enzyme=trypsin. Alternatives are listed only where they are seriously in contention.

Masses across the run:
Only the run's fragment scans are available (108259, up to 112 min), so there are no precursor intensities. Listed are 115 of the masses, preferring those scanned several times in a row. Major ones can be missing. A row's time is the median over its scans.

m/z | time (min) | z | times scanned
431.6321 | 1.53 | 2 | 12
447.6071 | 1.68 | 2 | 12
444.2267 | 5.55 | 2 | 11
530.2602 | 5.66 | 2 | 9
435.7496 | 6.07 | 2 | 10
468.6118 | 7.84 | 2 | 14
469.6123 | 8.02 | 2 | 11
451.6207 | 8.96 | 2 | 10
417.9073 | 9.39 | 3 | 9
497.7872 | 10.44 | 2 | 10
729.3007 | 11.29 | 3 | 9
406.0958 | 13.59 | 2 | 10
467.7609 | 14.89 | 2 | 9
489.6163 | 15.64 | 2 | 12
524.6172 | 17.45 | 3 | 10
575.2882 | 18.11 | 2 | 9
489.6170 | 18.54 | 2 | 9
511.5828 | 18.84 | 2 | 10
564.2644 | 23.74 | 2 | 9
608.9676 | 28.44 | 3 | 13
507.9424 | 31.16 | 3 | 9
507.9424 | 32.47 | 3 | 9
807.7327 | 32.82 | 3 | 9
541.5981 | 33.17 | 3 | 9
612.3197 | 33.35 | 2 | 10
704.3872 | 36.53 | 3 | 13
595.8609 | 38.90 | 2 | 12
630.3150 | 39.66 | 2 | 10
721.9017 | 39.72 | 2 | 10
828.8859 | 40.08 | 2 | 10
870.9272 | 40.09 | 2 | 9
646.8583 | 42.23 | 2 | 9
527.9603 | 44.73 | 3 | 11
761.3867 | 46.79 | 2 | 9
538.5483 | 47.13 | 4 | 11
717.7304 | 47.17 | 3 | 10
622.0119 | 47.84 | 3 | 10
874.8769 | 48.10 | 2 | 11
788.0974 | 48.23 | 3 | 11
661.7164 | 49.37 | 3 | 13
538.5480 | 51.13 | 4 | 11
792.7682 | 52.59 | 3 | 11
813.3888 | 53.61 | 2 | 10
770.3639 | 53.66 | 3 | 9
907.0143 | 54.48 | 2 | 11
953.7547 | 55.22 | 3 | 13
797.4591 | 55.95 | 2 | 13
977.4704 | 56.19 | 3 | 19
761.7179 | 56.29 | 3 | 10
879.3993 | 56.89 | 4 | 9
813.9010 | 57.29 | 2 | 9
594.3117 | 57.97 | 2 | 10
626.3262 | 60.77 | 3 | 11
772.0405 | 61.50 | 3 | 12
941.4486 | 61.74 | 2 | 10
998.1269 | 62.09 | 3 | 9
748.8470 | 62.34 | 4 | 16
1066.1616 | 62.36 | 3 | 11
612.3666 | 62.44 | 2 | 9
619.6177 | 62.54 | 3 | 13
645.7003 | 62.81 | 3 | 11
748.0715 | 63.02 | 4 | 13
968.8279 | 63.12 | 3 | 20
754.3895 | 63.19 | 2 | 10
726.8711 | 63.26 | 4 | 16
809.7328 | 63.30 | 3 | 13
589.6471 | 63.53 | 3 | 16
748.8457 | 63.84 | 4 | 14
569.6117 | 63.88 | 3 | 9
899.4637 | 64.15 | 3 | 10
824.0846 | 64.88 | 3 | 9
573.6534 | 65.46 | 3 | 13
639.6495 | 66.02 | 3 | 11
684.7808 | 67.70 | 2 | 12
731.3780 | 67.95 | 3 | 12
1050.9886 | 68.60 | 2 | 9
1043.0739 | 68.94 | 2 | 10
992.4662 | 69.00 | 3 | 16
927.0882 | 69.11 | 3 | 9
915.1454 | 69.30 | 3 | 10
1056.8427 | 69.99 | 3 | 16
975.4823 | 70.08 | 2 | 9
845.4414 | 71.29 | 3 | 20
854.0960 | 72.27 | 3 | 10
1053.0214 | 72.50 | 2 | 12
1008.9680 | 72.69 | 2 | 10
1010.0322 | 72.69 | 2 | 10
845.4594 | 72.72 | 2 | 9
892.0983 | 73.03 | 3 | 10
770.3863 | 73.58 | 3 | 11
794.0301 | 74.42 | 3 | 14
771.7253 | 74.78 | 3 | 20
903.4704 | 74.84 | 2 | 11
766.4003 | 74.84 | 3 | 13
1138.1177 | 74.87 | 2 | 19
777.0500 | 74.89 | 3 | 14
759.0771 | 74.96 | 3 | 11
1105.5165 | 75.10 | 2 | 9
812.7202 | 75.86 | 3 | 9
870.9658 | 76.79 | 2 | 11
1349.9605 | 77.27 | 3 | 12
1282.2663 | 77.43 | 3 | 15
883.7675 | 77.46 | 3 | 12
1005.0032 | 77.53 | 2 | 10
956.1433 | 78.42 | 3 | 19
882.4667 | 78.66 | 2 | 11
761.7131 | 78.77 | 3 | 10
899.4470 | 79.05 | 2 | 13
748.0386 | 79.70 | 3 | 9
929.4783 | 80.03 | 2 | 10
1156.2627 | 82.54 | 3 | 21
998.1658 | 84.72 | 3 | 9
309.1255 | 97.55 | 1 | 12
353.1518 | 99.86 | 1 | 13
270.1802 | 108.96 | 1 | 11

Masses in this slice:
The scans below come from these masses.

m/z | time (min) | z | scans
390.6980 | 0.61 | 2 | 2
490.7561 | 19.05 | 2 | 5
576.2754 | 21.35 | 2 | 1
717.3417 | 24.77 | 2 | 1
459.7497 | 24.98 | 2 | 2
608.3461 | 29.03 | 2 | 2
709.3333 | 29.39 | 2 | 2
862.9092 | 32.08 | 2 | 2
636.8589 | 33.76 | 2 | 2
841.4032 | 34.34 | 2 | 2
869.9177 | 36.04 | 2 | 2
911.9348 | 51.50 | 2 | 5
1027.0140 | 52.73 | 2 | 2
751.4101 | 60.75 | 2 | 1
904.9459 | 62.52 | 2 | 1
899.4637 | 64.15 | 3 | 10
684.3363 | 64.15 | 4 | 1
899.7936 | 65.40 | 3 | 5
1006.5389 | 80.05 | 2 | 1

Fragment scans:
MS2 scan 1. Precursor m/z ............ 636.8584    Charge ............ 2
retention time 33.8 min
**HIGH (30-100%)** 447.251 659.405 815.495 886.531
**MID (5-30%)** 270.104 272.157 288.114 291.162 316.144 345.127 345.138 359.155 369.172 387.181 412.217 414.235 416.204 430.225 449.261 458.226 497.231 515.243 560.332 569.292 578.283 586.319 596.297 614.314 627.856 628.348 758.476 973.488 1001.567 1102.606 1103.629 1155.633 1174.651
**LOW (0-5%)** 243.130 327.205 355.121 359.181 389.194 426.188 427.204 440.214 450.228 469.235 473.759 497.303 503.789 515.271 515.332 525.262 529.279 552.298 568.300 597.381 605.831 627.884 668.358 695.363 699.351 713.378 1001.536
Interpretation: VATDAGVVLGVSGK
How sure: confident, 99%
Lower-ranked matches: none
What each peak is:
- 272.157: b3
- 291.162: y3
- 345.138: internal TDAG
- 359.155: internal ATDA
- 369.172: b4-H2O
- 387.181: b4
- 430.225: y5-NH3
- 440.214: b5-H2O
- 447.251: y5
- 458.226: b5
- 497.231: b6-H2O
- 515.243: b6
- 560.332: y6
- 586.319: a7
- 596.297: b7-H2O
- 614.314: b7
- 627.856: p-H2O²⁺
- 628.348: p-NH3²⁺
- 659.405: y7
- 695.363: b8-H2O
- 713.378: b8
- 758.476: y8
- 815.495: y9
- 886.531: y10
- 1001.567: y11
- 1102.606: y12
- 1155.633: y13-H2O

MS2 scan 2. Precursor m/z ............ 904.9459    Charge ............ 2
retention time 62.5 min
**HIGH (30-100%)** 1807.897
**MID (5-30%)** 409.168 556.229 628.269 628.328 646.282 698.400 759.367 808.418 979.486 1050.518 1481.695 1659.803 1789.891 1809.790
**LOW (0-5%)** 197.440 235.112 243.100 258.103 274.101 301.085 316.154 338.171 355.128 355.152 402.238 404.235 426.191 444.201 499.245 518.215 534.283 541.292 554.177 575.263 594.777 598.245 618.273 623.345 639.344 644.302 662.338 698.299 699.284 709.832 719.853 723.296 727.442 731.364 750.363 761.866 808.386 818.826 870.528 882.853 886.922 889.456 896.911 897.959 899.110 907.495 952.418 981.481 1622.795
Interpretation: SVGEAMALAGNFQESLGK
How sure: probable, 90%
Lower-ranked matches: none
What each peak is:
- 426.191: b5-H2O
- 444.201: b5
- 628.269: b7-H2O
- 646.282: b7
- 759.367: b8
- 808.418: y7
- 979.486: y9
- 1050.518: y10
- 1622.795: y16

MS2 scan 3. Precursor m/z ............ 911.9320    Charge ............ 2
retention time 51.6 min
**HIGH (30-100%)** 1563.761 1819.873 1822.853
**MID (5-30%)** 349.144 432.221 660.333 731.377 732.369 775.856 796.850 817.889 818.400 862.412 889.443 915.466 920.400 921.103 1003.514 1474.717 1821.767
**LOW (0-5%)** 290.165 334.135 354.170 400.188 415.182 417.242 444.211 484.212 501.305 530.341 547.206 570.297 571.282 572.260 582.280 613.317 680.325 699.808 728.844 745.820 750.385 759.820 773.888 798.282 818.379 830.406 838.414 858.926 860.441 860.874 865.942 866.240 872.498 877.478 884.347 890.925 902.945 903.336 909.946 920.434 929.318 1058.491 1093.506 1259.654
Interpretation: unassigned

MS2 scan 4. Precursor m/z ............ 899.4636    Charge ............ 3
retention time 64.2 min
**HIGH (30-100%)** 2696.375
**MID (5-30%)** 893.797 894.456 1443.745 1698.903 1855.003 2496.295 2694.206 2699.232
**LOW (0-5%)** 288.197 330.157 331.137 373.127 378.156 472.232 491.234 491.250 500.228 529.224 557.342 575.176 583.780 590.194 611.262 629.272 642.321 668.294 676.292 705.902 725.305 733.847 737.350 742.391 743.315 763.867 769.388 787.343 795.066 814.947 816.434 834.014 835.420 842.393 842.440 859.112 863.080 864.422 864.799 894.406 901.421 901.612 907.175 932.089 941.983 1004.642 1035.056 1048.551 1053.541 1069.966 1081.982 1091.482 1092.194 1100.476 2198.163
Interpretation: EALGEENVGVAALPTINIGGKDC[Carbamidomethyl]QLK
How sure: probable, 90%
Lower-ranked matches: none
What each peak is:
- 500.228: b5
- 611.262: b6-H2O
- 629.272: b6
- 725.305: b7-H2O
- 743.315: b7
- 842.393: b8
- 893.797: p-NH3³⁺
- 1443.745: y13
- 1698.903: y16
- 1855.003: y18
- 2496.295: y24
- 2696.375: p

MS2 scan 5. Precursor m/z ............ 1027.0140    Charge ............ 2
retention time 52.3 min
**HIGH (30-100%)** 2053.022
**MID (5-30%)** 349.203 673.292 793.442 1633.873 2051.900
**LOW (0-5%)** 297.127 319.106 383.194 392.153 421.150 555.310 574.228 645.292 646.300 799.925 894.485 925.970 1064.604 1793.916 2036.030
Interpretation: TTGC[Carbamidomethyl]PGVSTQGLTPFTVTTK
How sure: probable, 90%
Lower-ranked matches: none
What each peak is:
- 319.106: internal TGC[Carbamidomethyl]
- 349.203: y3
- 574.228: b6
- 673.292: b7
- 793.442: y7
- 894.485: y8
- 925.970: y18²⁺
- 1064.604: y10
- 1633.873: y16
- 1793.916: y17
- 2053.022: p

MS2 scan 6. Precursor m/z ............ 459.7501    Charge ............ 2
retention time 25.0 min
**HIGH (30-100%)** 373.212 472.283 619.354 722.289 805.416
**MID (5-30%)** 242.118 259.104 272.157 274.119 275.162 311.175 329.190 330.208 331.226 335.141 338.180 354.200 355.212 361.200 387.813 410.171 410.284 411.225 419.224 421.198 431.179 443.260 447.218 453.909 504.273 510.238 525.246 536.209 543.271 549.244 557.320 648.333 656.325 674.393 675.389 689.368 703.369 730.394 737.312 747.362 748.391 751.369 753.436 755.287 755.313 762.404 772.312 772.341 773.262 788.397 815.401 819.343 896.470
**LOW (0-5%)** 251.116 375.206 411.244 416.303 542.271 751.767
Interpretation: LGEFVPTR
How sure: probable, 90%
Lower-ranked matches: none
What each peak is:
- 272.157: a3
- 355.212: y3-H2O
- 373.212: y3
- 419.224: a4
- 447.218: b4
- 472.283: y4
- 619.354: y5
- 730.394: y6-H2O
- 748.391: y6
- 788.397: y7-NH3
- 805.416: y7

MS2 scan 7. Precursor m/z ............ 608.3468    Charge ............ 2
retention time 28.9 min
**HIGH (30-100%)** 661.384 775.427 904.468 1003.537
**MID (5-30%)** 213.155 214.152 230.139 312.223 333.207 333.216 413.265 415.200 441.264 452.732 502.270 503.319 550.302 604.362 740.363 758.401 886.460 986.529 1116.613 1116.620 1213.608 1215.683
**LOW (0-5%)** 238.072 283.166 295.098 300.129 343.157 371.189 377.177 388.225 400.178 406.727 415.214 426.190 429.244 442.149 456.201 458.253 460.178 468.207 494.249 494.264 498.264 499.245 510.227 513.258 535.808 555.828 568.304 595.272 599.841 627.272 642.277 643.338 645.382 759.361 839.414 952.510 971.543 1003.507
Interpretation: VLVENGTGISVK
How sure: confident, 99%
Lower-ranked matches: none
What each peak is:
- 213.155: b2
- 312.223: b3
- 333.216: y3
- 343.157: internal VEN
- 400.178: internal VENG
- 441.264: b4
- 452.732: y9²⁺
- 502.270: y10²⁺
- 503.319: y5
- 550.302: y11-NH3²⁺
- 599.841: p-NH3²⁺
- 604.362: y6
- 661.384: y7
- 758.401: y8-NH3
- 775.427: y8
- 886.460: y9-H2O
- 904.468: y9
- 952.510: b10-H2O
- 1003.537: y10
- 1116.620: y11
- 1215.683: p

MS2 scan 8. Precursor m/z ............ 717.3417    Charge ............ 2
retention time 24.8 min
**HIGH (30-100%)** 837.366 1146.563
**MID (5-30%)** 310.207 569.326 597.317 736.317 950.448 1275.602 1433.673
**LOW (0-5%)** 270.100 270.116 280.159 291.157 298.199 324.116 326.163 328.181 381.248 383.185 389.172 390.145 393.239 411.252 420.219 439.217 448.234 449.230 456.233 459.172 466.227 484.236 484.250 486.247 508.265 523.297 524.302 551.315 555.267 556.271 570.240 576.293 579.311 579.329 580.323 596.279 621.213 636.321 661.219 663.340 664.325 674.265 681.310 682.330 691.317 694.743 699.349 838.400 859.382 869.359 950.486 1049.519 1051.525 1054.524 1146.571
Interpretation: AESPVITC[Carbamidomethyl]QC[Carbamidomethyl]IR
How sure: confident, 99%
Lower-ranked matches: none
What each peak is:
- 390.145: internal TC[Carbamidomethyl]Q
- 448.234: y3
- 466.227: b5-H2O
- 484.236: b5
- 569.326: a6
- 576.293: y4
- 579.311: b6-H2O
- 597.317: b6
- 699.349: internal PVITC[Carbamidomethyl]Q
- 736.317: y5
- 837.366: y6
- 950.448: y7
- 1049.519: y8
- 1146.571: y9
- 1433.673: p

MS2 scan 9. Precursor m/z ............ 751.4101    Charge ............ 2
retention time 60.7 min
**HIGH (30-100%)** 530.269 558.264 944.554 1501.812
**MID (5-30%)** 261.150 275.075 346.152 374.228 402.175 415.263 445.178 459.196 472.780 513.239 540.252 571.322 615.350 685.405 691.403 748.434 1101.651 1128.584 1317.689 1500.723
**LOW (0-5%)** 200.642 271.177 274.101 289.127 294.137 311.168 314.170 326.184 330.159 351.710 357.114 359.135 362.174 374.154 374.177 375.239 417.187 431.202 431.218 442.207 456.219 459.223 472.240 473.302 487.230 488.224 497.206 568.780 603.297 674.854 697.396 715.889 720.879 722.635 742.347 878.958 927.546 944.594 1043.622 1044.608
Interpretation: ALGC[Carbamidomethyl]GVPVGAFVLNK
How sure: confident, 99%
Lower-ranked matches: none
What each peak is:
- 261.150: y2
- 402.175: b4
- 431.202: a5
- 459.196: b5
- 472.780: y9²⁺
- 473.302: y4
- 530.269: a6
- 540.252: b6-H2O
- 558.264: b6
- 571.322: internal PVGAFV
- 691.403: y6
- 715.889: y14²⁺
- 748.434: y7
- 927.546: y9-NH3
- 944.554: y9
- 1043.622: y10
- 1128.584: b12
- 1317.689: y13
- 1501.812: p

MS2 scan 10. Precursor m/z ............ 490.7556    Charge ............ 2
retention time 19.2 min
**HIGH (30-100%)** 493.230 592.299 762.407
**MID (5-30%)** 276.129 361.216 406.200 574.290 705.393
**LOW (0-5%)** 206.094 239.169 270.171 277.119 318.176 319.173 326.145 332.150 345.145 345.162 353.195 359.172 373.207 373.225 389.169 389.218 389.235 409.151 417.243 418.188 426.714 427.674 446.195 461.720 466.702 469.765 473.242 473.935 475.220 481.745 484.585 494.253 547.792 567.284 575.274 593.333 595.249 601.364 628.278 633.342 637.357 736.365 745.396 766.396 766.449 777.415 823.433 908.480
Interpretation: AFGIVSSSGR
How sure: confident, 99%
Lower-ranked matches: none
What each peak is:
- 276.129: b3
- 318.176: internal FGI
- 319.173: y3
- 353.195: y7²⁺
- 389.169: y4-NH3
- 389.218: b4
- 406.200: y4
- 417.243: internal FGIV
- 475.220: y5-H2O
- 481.745: p-H2O²⁺
- 493.230: y5
- 574.290: y6-H2O
- 575.274: y6-NH3
- 592.299: y6
- 705.393: y7
- 745.396: y8-NH3
- 762.407: y8

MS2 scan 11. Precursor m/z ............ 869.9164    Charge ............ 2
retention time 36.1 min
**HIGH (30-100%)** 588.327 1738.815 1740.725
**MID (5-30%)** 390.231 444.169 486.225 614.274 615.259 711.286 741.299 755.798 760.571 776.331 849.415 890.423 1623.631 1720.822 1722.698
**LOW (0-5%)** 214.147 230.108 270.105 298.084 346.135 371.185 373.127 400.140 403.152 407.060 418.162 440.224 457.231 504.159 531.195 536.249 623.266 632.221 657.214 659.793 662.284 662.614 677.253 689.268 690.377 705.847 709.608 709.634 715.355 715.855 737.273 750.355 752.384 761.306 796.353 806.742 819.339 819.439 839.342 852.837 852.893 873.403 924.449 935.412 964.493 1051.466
Interpretation: [Carbamidomethyl]-IAENEYLC[Carbamidomethyl]TPTGVSK
How sure: possible, 40%
Lower-ranked matches: none
What each peak is:
- 371.185: b3
- 390.231: y4
- 588.327: y6
- 614.274: b5
- 849.415: y8
- 873.403: b7-NH3
- 890.423: b7
- 1738.815: p

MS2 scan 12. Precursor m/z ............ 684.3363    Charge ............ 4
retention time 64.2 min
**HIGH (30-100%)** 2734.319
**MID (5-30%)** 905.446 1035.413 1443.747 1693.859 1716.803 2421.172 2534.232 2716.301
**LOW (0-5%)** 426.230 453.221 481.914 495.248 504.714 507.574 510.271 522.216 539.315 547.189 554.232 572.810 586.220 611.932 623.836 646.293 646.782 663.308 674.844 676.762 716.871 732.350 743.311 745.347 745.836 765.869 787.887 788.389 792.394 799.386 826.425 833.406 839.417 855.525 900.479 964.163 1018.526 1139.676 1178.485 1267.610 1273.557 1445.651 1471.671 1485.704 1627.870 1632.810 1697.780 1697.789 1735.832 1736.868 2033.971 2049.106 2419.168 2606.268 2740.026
Interpretation: not identified

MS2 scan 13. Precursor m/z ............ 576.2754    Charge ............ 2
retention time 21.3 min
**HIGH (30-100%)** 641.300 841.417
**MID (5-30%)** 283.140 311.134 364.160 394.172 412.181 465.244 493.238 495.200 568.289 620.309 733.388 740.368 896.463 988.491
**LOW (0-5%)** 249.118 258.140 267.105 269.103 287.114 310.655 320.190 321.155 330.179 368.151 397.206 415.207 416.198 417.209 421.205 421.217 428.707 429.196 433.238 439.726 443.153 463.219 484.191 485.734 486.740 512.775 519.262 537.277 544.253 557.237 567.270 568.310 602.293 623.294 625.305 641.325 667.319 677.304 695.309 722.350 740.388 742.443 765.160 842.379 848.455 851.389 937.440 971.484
Interpretation: YFTVPEHMK
How sure: confident, 99%
Lower-ranked matches: none
What each peak is:
- 267.105: internal EH
- 269.103: internal HM
- 283.140: a2
- 311.134: b2
- 321.155: y5²⁺
- 364.160: internal PEH
- 394.172: b3-H2O
- 412.181: b3
- 415.207: y3
- 421.217: y7²⁺
- 428.707: b7-H2O²⁺
- 485.734: y8-H2O²⁺
- 493.238: b4-H2O
- 495.200: internal PEHM
- 544.253: y4
- 567.270: p-H2O²⁺
- 623.294: y5-H2O
- 641.300: y5
- 722.350: y6-H2O
- 740.368: y6
- 841.417: y7
- 988.491: y8

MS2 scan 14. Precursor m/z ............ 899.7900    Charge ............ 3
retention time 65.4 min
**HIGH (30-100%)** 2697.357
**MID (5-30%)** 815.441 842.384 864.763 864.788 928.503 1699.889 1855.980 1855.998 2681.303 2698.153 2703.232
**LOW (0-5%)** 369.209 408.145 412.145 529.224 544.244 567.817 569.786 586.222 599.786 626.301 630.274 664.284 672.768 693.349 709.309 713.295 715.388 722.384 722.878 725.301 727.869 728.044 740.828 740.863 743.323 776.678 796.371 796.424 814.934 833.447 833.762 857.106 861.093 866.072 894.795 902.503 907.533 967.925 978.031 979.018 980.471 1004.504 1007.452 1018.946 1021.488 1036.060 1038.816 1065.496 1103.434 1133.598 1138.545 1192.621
Compared with scan 4, this peptide measures about 0.98 Da heavier. Recurring here: scan 4's b7 and b8. Shifted by that mass: scan 4's y16 to 1699.889, y18 to 1855.998.
Interpretation: EALGEENVGVAALPTINIGGKDC[Carbamidomethyl]Q[Deamidated]LK
How sure: likely, 75%
Lower-ranked matches: EALGEENVGVAALPTIN[Deamidated]IGGKDC[Carbamidomethyl]QLK [unlikely, 10%]
The site of the modification is ambiguous.
What each peak is, taking the likeliest candidate:
- 664.284: y5
- 722.878: y13²⁺
- 725.301: b7-H2O
- 743.323: b7
- 814.934: y15²⁺
- 842.384: b8
- 928.503: y18²⁺
- 978.031: y19²⁺
- 980.471: b10-H2O
- 1192.621: y23²⁺
- 1699.889: y16
- 1855.998: y18
- 2697.357: p

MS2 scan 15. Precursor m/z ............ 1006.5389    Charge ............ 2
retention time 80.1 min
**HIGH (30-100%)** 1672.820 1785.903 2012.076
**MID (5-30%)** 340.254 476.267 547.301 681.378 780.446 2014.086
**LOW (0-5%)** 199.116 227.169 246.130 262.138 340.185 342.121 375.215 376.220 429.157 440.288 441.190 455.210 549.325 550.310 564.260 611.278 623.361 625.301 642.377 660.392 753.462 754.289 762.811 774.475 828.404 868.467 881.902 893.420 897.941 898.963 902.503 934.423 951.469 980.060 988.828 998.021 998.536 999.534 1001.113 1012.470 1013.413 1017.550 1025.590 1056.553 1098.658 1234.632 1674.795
Interpretation: ILLPEDVSQDELLATIDK
How sure: confident, 99%
Lower-ranked matches: none
What each peak is:
- 262.138: y2
- 340.185: internal LPE
- 340.254: b3
- 375.215: y3
- 455.210: internal LPED
- 476.267: y4
- 547.301: y5
- 642.377: y6-H2O
- 660.392: y6
- 681.378: b6
- 780.446: b7
- 828.404: y15-NH3²⁺
- 902.503: y8
- 998.021: p-NH3²⁺
- 999.534: y9-H2O
- 1017.550: y9
- 1672.820: y15
- 1785.903: y16
- 2012.076: p

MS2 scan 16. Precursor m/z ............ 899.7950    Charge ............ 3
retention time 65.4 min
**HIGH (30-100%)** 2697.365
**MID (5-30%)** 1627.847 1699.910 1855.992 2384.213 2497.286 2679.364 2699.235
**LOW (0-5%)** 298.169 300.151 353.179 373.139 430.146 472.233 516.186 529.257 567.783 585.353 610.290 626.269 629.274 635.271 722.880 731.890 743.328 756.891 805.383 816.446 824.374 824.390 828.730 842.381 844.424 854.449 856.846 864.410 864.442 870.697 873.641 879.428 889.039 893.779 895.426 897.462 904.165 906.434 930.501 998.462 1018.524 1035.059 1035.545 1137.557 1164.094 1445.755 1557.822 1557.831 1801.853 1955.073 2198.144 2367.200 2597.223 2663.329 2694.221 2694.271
Against scan 4, this peptide measures about 0.99 Da heavier. Shared peaks include that scan's b6, b7 and b8. Moved by the same mass: scan 4's y16 to 1699.910, y18 to 1855.992, y24 to 2497.286.
Interpretation: EALGEENVGVAALPTINIGGKDC[Carbamidomethyl]Q[Deamidated]LK
How sure: likely, 70%
Lower-ranked matches: EALGEENVGVAALPTIN[Deamidated]IGGKDC[Carbamidomethyl]QLK [unlikely, 10%]
The site of the modification is ambiguous.
What each peak is, taking the likeliest candidate:
- 353.179: b4-H2O
- 629.274: b6
- 722.880: y13²⁺
- 743.328: b7
- 824.374: b8-H2O
- 842.381: b8
- 893.779: p-H2O³⁺
- 906.434: y8
- 998.462: b10
- 1035.059: y20²⁺
- 1164.094: y22²⁺
- 1557.831: y14
- 1699.910: y16
- 1855.992: y18
- 1955.073: y19
- 2198.144: y21
- 2367.200: y23-NH3
- 2384.213: y23
- 2497.286: y24
- 2697.365: p

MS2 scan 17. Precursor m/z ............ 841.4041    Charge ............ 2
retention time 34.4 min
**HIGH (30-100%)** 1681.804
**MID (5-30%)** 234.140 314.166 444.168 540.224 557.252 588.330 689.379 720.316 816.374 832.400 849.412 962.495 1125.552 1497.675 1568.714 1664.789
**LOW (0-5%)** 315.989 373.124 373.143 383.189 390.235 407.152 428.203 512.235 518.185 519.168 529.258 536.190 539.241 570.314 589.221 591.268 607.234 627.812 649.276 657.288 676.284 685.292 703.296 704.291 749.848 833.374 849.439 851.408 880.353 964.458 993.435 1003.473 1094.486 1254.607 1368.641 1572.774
Interpretation: IAENEYLC[Carbamidomethyl]TPTGVSK
How sure: confident, 99%
Lower-ranked matches: none
What each peak is:
- 314.166: b3
- 390.235: y4
- 407.152: internal NEY
- 444.168: internal AENE
- 529.258: a5
- 539.241: b5-H2O
- 540.224: b5-NH3
- 557.252: b5
- 570.314: y6-H2O
- 588.330: y6
- 627.812: y11²⁺
- 689.379: y7
- 703.296: b6-NH3
- 720.316: b6
- 816.374: b7-NH3
- 832.400: p-H2O²⁺
- 849.412: y8
- 962.495: y9
- 993.435: b8
- 1094.486: b9
- 1125.552: y10
- 1254.607: y11
- 1368.641: y12
- 1497.675: y13
- 1568.714: y14
- 1681.804: p

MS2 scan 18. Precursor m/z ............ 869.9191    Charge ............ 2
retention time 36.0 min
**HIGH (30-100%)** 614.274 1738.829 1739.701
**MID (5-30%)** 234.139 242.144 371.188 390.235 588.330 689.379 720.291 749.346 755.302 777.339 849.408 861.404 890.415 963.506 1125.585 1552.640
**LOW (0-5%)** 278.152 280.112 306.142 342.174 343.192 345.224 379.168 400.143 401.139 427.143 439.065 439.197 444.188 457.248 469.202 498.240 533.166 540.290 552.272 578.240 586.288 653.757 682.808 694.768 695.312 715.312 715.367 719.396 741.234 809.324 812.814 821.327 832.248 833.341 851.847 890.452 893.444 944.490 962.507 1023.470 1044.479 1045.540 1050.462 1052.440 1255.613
Relative to scan 17, this peptide measures about 57.03 Da heavier. Shared peaks include scan 17's y4, y6, y7, y8 and y9. Shifted by that mass: scan 17's b3 to 371.188, b5 to 614.274, b6 to 777.339, b8 to 1050.462.
Interpretation: [Carbamidomethyl]-IAENEYLC[Carbamidomethyl]TPTGVSK
How sure: likely, 75%
Lower-ranked matches: none
What each peak is:
- 242.144: b2
- 343.192: a3
- 371.188: b3
- 390.235: y4
- 588.330: y6
- 614.274: b5
- 689.379: y7
- 749.346: y13²⁺
- 777.339: b6
- 849.408: y8
- 861.404: p-NH3²⁺
- 890.415: b7
- 944.490: y9-H2O
- 962.507: y9
- 1050.462: b8
- 1738.829: p

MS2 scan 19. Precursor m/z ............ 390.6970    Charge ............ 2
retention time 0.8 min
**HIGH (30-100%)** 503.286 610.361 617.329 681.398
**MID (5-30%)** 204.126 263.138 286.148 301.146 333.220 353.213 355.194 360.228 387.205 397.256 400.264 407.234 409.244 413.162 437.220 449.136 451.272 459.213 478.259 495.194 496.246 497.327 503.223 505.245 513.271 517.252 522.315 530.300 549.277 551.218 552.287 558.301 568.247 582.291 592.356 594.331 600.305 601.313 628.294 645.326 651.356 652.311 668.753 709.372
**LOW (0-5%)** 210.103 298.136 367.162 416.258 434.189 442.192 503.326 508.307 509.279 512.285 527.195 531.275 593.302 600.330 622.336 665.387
Interpretation: not identified

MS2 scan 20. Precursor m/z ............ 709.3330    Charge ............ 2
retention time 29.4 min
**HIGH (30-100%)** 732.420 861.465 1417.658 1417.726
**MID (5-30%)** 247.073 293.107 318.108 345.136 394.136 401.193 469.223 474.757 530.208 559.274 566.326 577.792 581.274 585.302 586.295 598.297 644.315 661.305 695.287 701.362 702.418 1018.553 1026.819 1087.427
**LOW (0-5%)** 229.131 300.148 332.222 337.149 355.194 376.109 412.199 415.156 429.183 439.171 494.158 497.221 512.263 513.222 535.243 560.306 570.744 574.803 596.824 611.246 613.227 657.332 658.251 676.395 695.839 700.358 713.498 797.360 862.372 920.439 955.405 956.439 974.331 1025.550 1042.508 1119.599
Interpretation: MDFYEGTLEGKK
How sure: possible, 60%
Lower-ranked matches: none
What each peak is:
- 247.073: b2
- 332.222: y3
- 394.136: b3
- 577.792: y10-NH3²⁺
- 586.295: y10²⁺
- 732.420: y7
- 861.465: y8
- 1417.658: p

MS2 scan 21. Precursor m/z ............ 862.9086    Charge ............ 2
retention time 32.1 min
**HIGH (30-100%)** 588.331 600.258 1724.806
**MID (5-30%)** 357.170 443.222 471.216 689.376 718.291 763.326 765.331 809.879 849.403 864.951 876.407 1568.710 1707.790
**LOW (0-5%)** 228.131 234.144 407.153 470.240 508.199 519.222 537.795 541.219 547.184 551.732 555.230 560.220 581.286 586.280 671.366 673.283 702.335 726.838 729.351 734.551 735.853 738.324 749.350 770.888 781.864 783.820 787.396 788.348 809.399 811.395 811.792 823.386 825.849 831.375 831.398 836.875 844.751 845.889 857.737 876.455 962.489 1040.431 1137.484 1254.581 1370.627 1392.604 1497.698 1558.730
Relative to scan 17, the neutral mass is about 43.01 Da heavier. The peaks in common include scan 17's y6, y7, y8, y9, y11, y13 and y14. Shifted by that mass: scan 17's b3 to 357.170, b5 to 600.258, b6 to 763.326, b9 to 1137.484.
Interpretation: [Carbamyl]-IAENEYLC[Carbamidomethyl]TPTGVSK
How sure: probable, 90%
Lower-ranked matches: none
What each peak is:
- 228.131: b2
- 234.144: y2
- 357.170: b3
- 407.153: internal NEY
- 443.222: a4
- 471.216: b4
- 588.331: y6
- 600.258: b5
- 671.366: y7-H2O
- 689.376: y7
- 749.350: y13²⁺
- 763.326: b6
- 831.398: y8-H2O
- 849.403: y8
- 876.407: b7
- 962.489: y9
- 1137.484: b9
- 1254.581: y11
- 1392.604: b12
- 1497.698: y13
- 1568.710: y14
- 1724.806: p

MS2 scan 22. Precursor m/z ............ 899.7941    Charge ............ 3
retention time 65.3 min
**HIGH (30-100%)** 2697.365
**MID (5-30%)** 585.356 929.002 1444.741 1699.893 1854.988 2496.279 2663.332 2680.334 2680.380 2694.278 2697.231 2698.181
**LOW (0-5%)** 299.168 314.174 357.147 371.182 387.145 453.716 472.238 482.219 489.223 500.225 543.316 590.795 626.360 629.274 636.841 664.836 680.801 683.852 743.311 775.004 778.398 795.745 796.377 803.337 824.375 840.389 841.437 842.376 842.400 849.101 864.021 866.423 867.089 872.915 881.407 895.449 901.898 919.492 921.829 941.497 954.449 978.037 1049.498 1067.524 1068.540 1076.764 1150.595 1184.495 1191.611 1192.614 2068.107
Relative to scan 4, this peptide measures about 0.99 Da heavier. The peaks in common include that scan's b5, b6, b7 and b8. Shifted by that mass: scan 4's y13 to 1444.741, y16 to 1699.893.
Interpretation: EALGEENVGVAALPTINIGGKDC[Carbamidomethyl]Q[Deamidated]LK
How sure: likely, 75%
Lower-ranked matches: EALGEENVGVAALPTIN[Deamidated]IGGKDC[Carbamidomethyl]QLK [unlikely, 5%]
The site of the modification is ambiguous.
What each peak is, taking the likeliest candidate:
- 314.174: b3
- 453.716: y8²⁺
- 472.238: a5
- 482.219: b5-H2O
- 500.225: b5
- 629.274: b6
- 743.311: b7
- 824.375: b8-H2O
- 841.437: y16-H2O²⁺
- 842.400: b8
- 881.407: b9-H2O
- 919.492: y18-H2O²⁺
- 978.037: y19²⁺
- 1192.614: y23²⁺
- 1444.741: y13
- 1699.893: y16
- 2697.365: p

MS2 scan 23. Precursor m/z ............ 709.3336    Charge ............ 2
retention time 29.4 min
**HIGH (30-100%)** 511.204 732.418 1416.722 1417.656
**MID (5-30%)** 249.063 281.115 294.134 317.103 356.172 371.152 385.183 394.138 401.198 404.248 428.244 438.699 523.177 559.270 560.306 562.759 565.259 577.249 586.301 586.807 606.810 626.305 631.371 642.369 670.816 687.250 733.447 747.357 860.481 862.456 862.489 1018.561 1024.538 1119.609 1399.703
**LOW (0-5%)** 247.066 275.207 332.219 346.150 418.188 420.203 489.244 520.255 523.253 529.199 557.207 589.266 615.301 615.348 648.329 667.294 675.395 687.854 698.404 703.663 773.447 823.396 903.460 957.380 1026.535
Interpretation: MDFYEGTLEGKK
How sure: likely, 70%
Lower-ranked matches: none
What each peak is:
- 275.207: y2
- 394.138: b3
- 557.207: b4
- 586.301: y10²⁺
- 586.807: y10²⁺+i
- 675.395: y6
- 732.418: y7
- 1024.538: y9
- 1417.656: p

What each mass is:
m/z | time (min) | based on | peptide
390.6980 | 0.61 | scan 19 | no label
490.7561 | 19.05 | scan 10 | AFGIVSSSGR
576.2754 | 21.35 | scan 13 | YFTVPEHMK
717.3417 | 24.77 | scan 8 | AESPVITC[Carbamidomethyl]QC[Carbamidomethyl]IR
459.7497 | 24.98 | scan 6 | LGEFVPTR
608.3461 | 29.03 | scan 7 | VLVENGTGISVK
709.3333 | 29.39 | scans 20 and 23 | MDFYEGTLEGKK (uncertain)
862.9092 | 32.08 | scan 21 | [Carbamyl]-IAENEYLC[Carbamidomethyl]TPTGVSK
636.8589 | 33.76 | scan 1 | VATDAGVVLGVSGK
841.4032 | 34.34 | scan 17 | IAENEYLC[Carbamidomethyl]TPTGVSK
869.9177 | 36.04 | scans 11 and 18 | [Carbamidomethyl]-IAENEYLC[Carbamidomethyl]TPTGVSK (uncertain)
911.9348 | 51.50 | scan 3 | no label
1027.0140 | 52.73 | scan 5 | TTGC[Carbamidomethyl]PGVSTQGLTPFTVTTK
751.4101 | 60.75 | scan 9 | ALGC[Carbamidomethyl]GVPVGAFVLNK
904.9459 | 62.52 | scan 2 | SVGEAMALAGNFQESLGK
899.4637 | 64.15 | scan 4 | EALGEENVGVAALPTINIGGKDC[Carbamidomethyl]QLK
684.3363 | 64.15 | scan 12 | no label
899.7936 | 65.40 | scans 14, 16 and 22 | EALGEENVGVAALPTINIGGKDC[Carbamidomethyl]Q[Deamidated]LK (uncertain)
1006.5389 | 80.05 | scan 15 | ILLPEDVSQDELLATIDK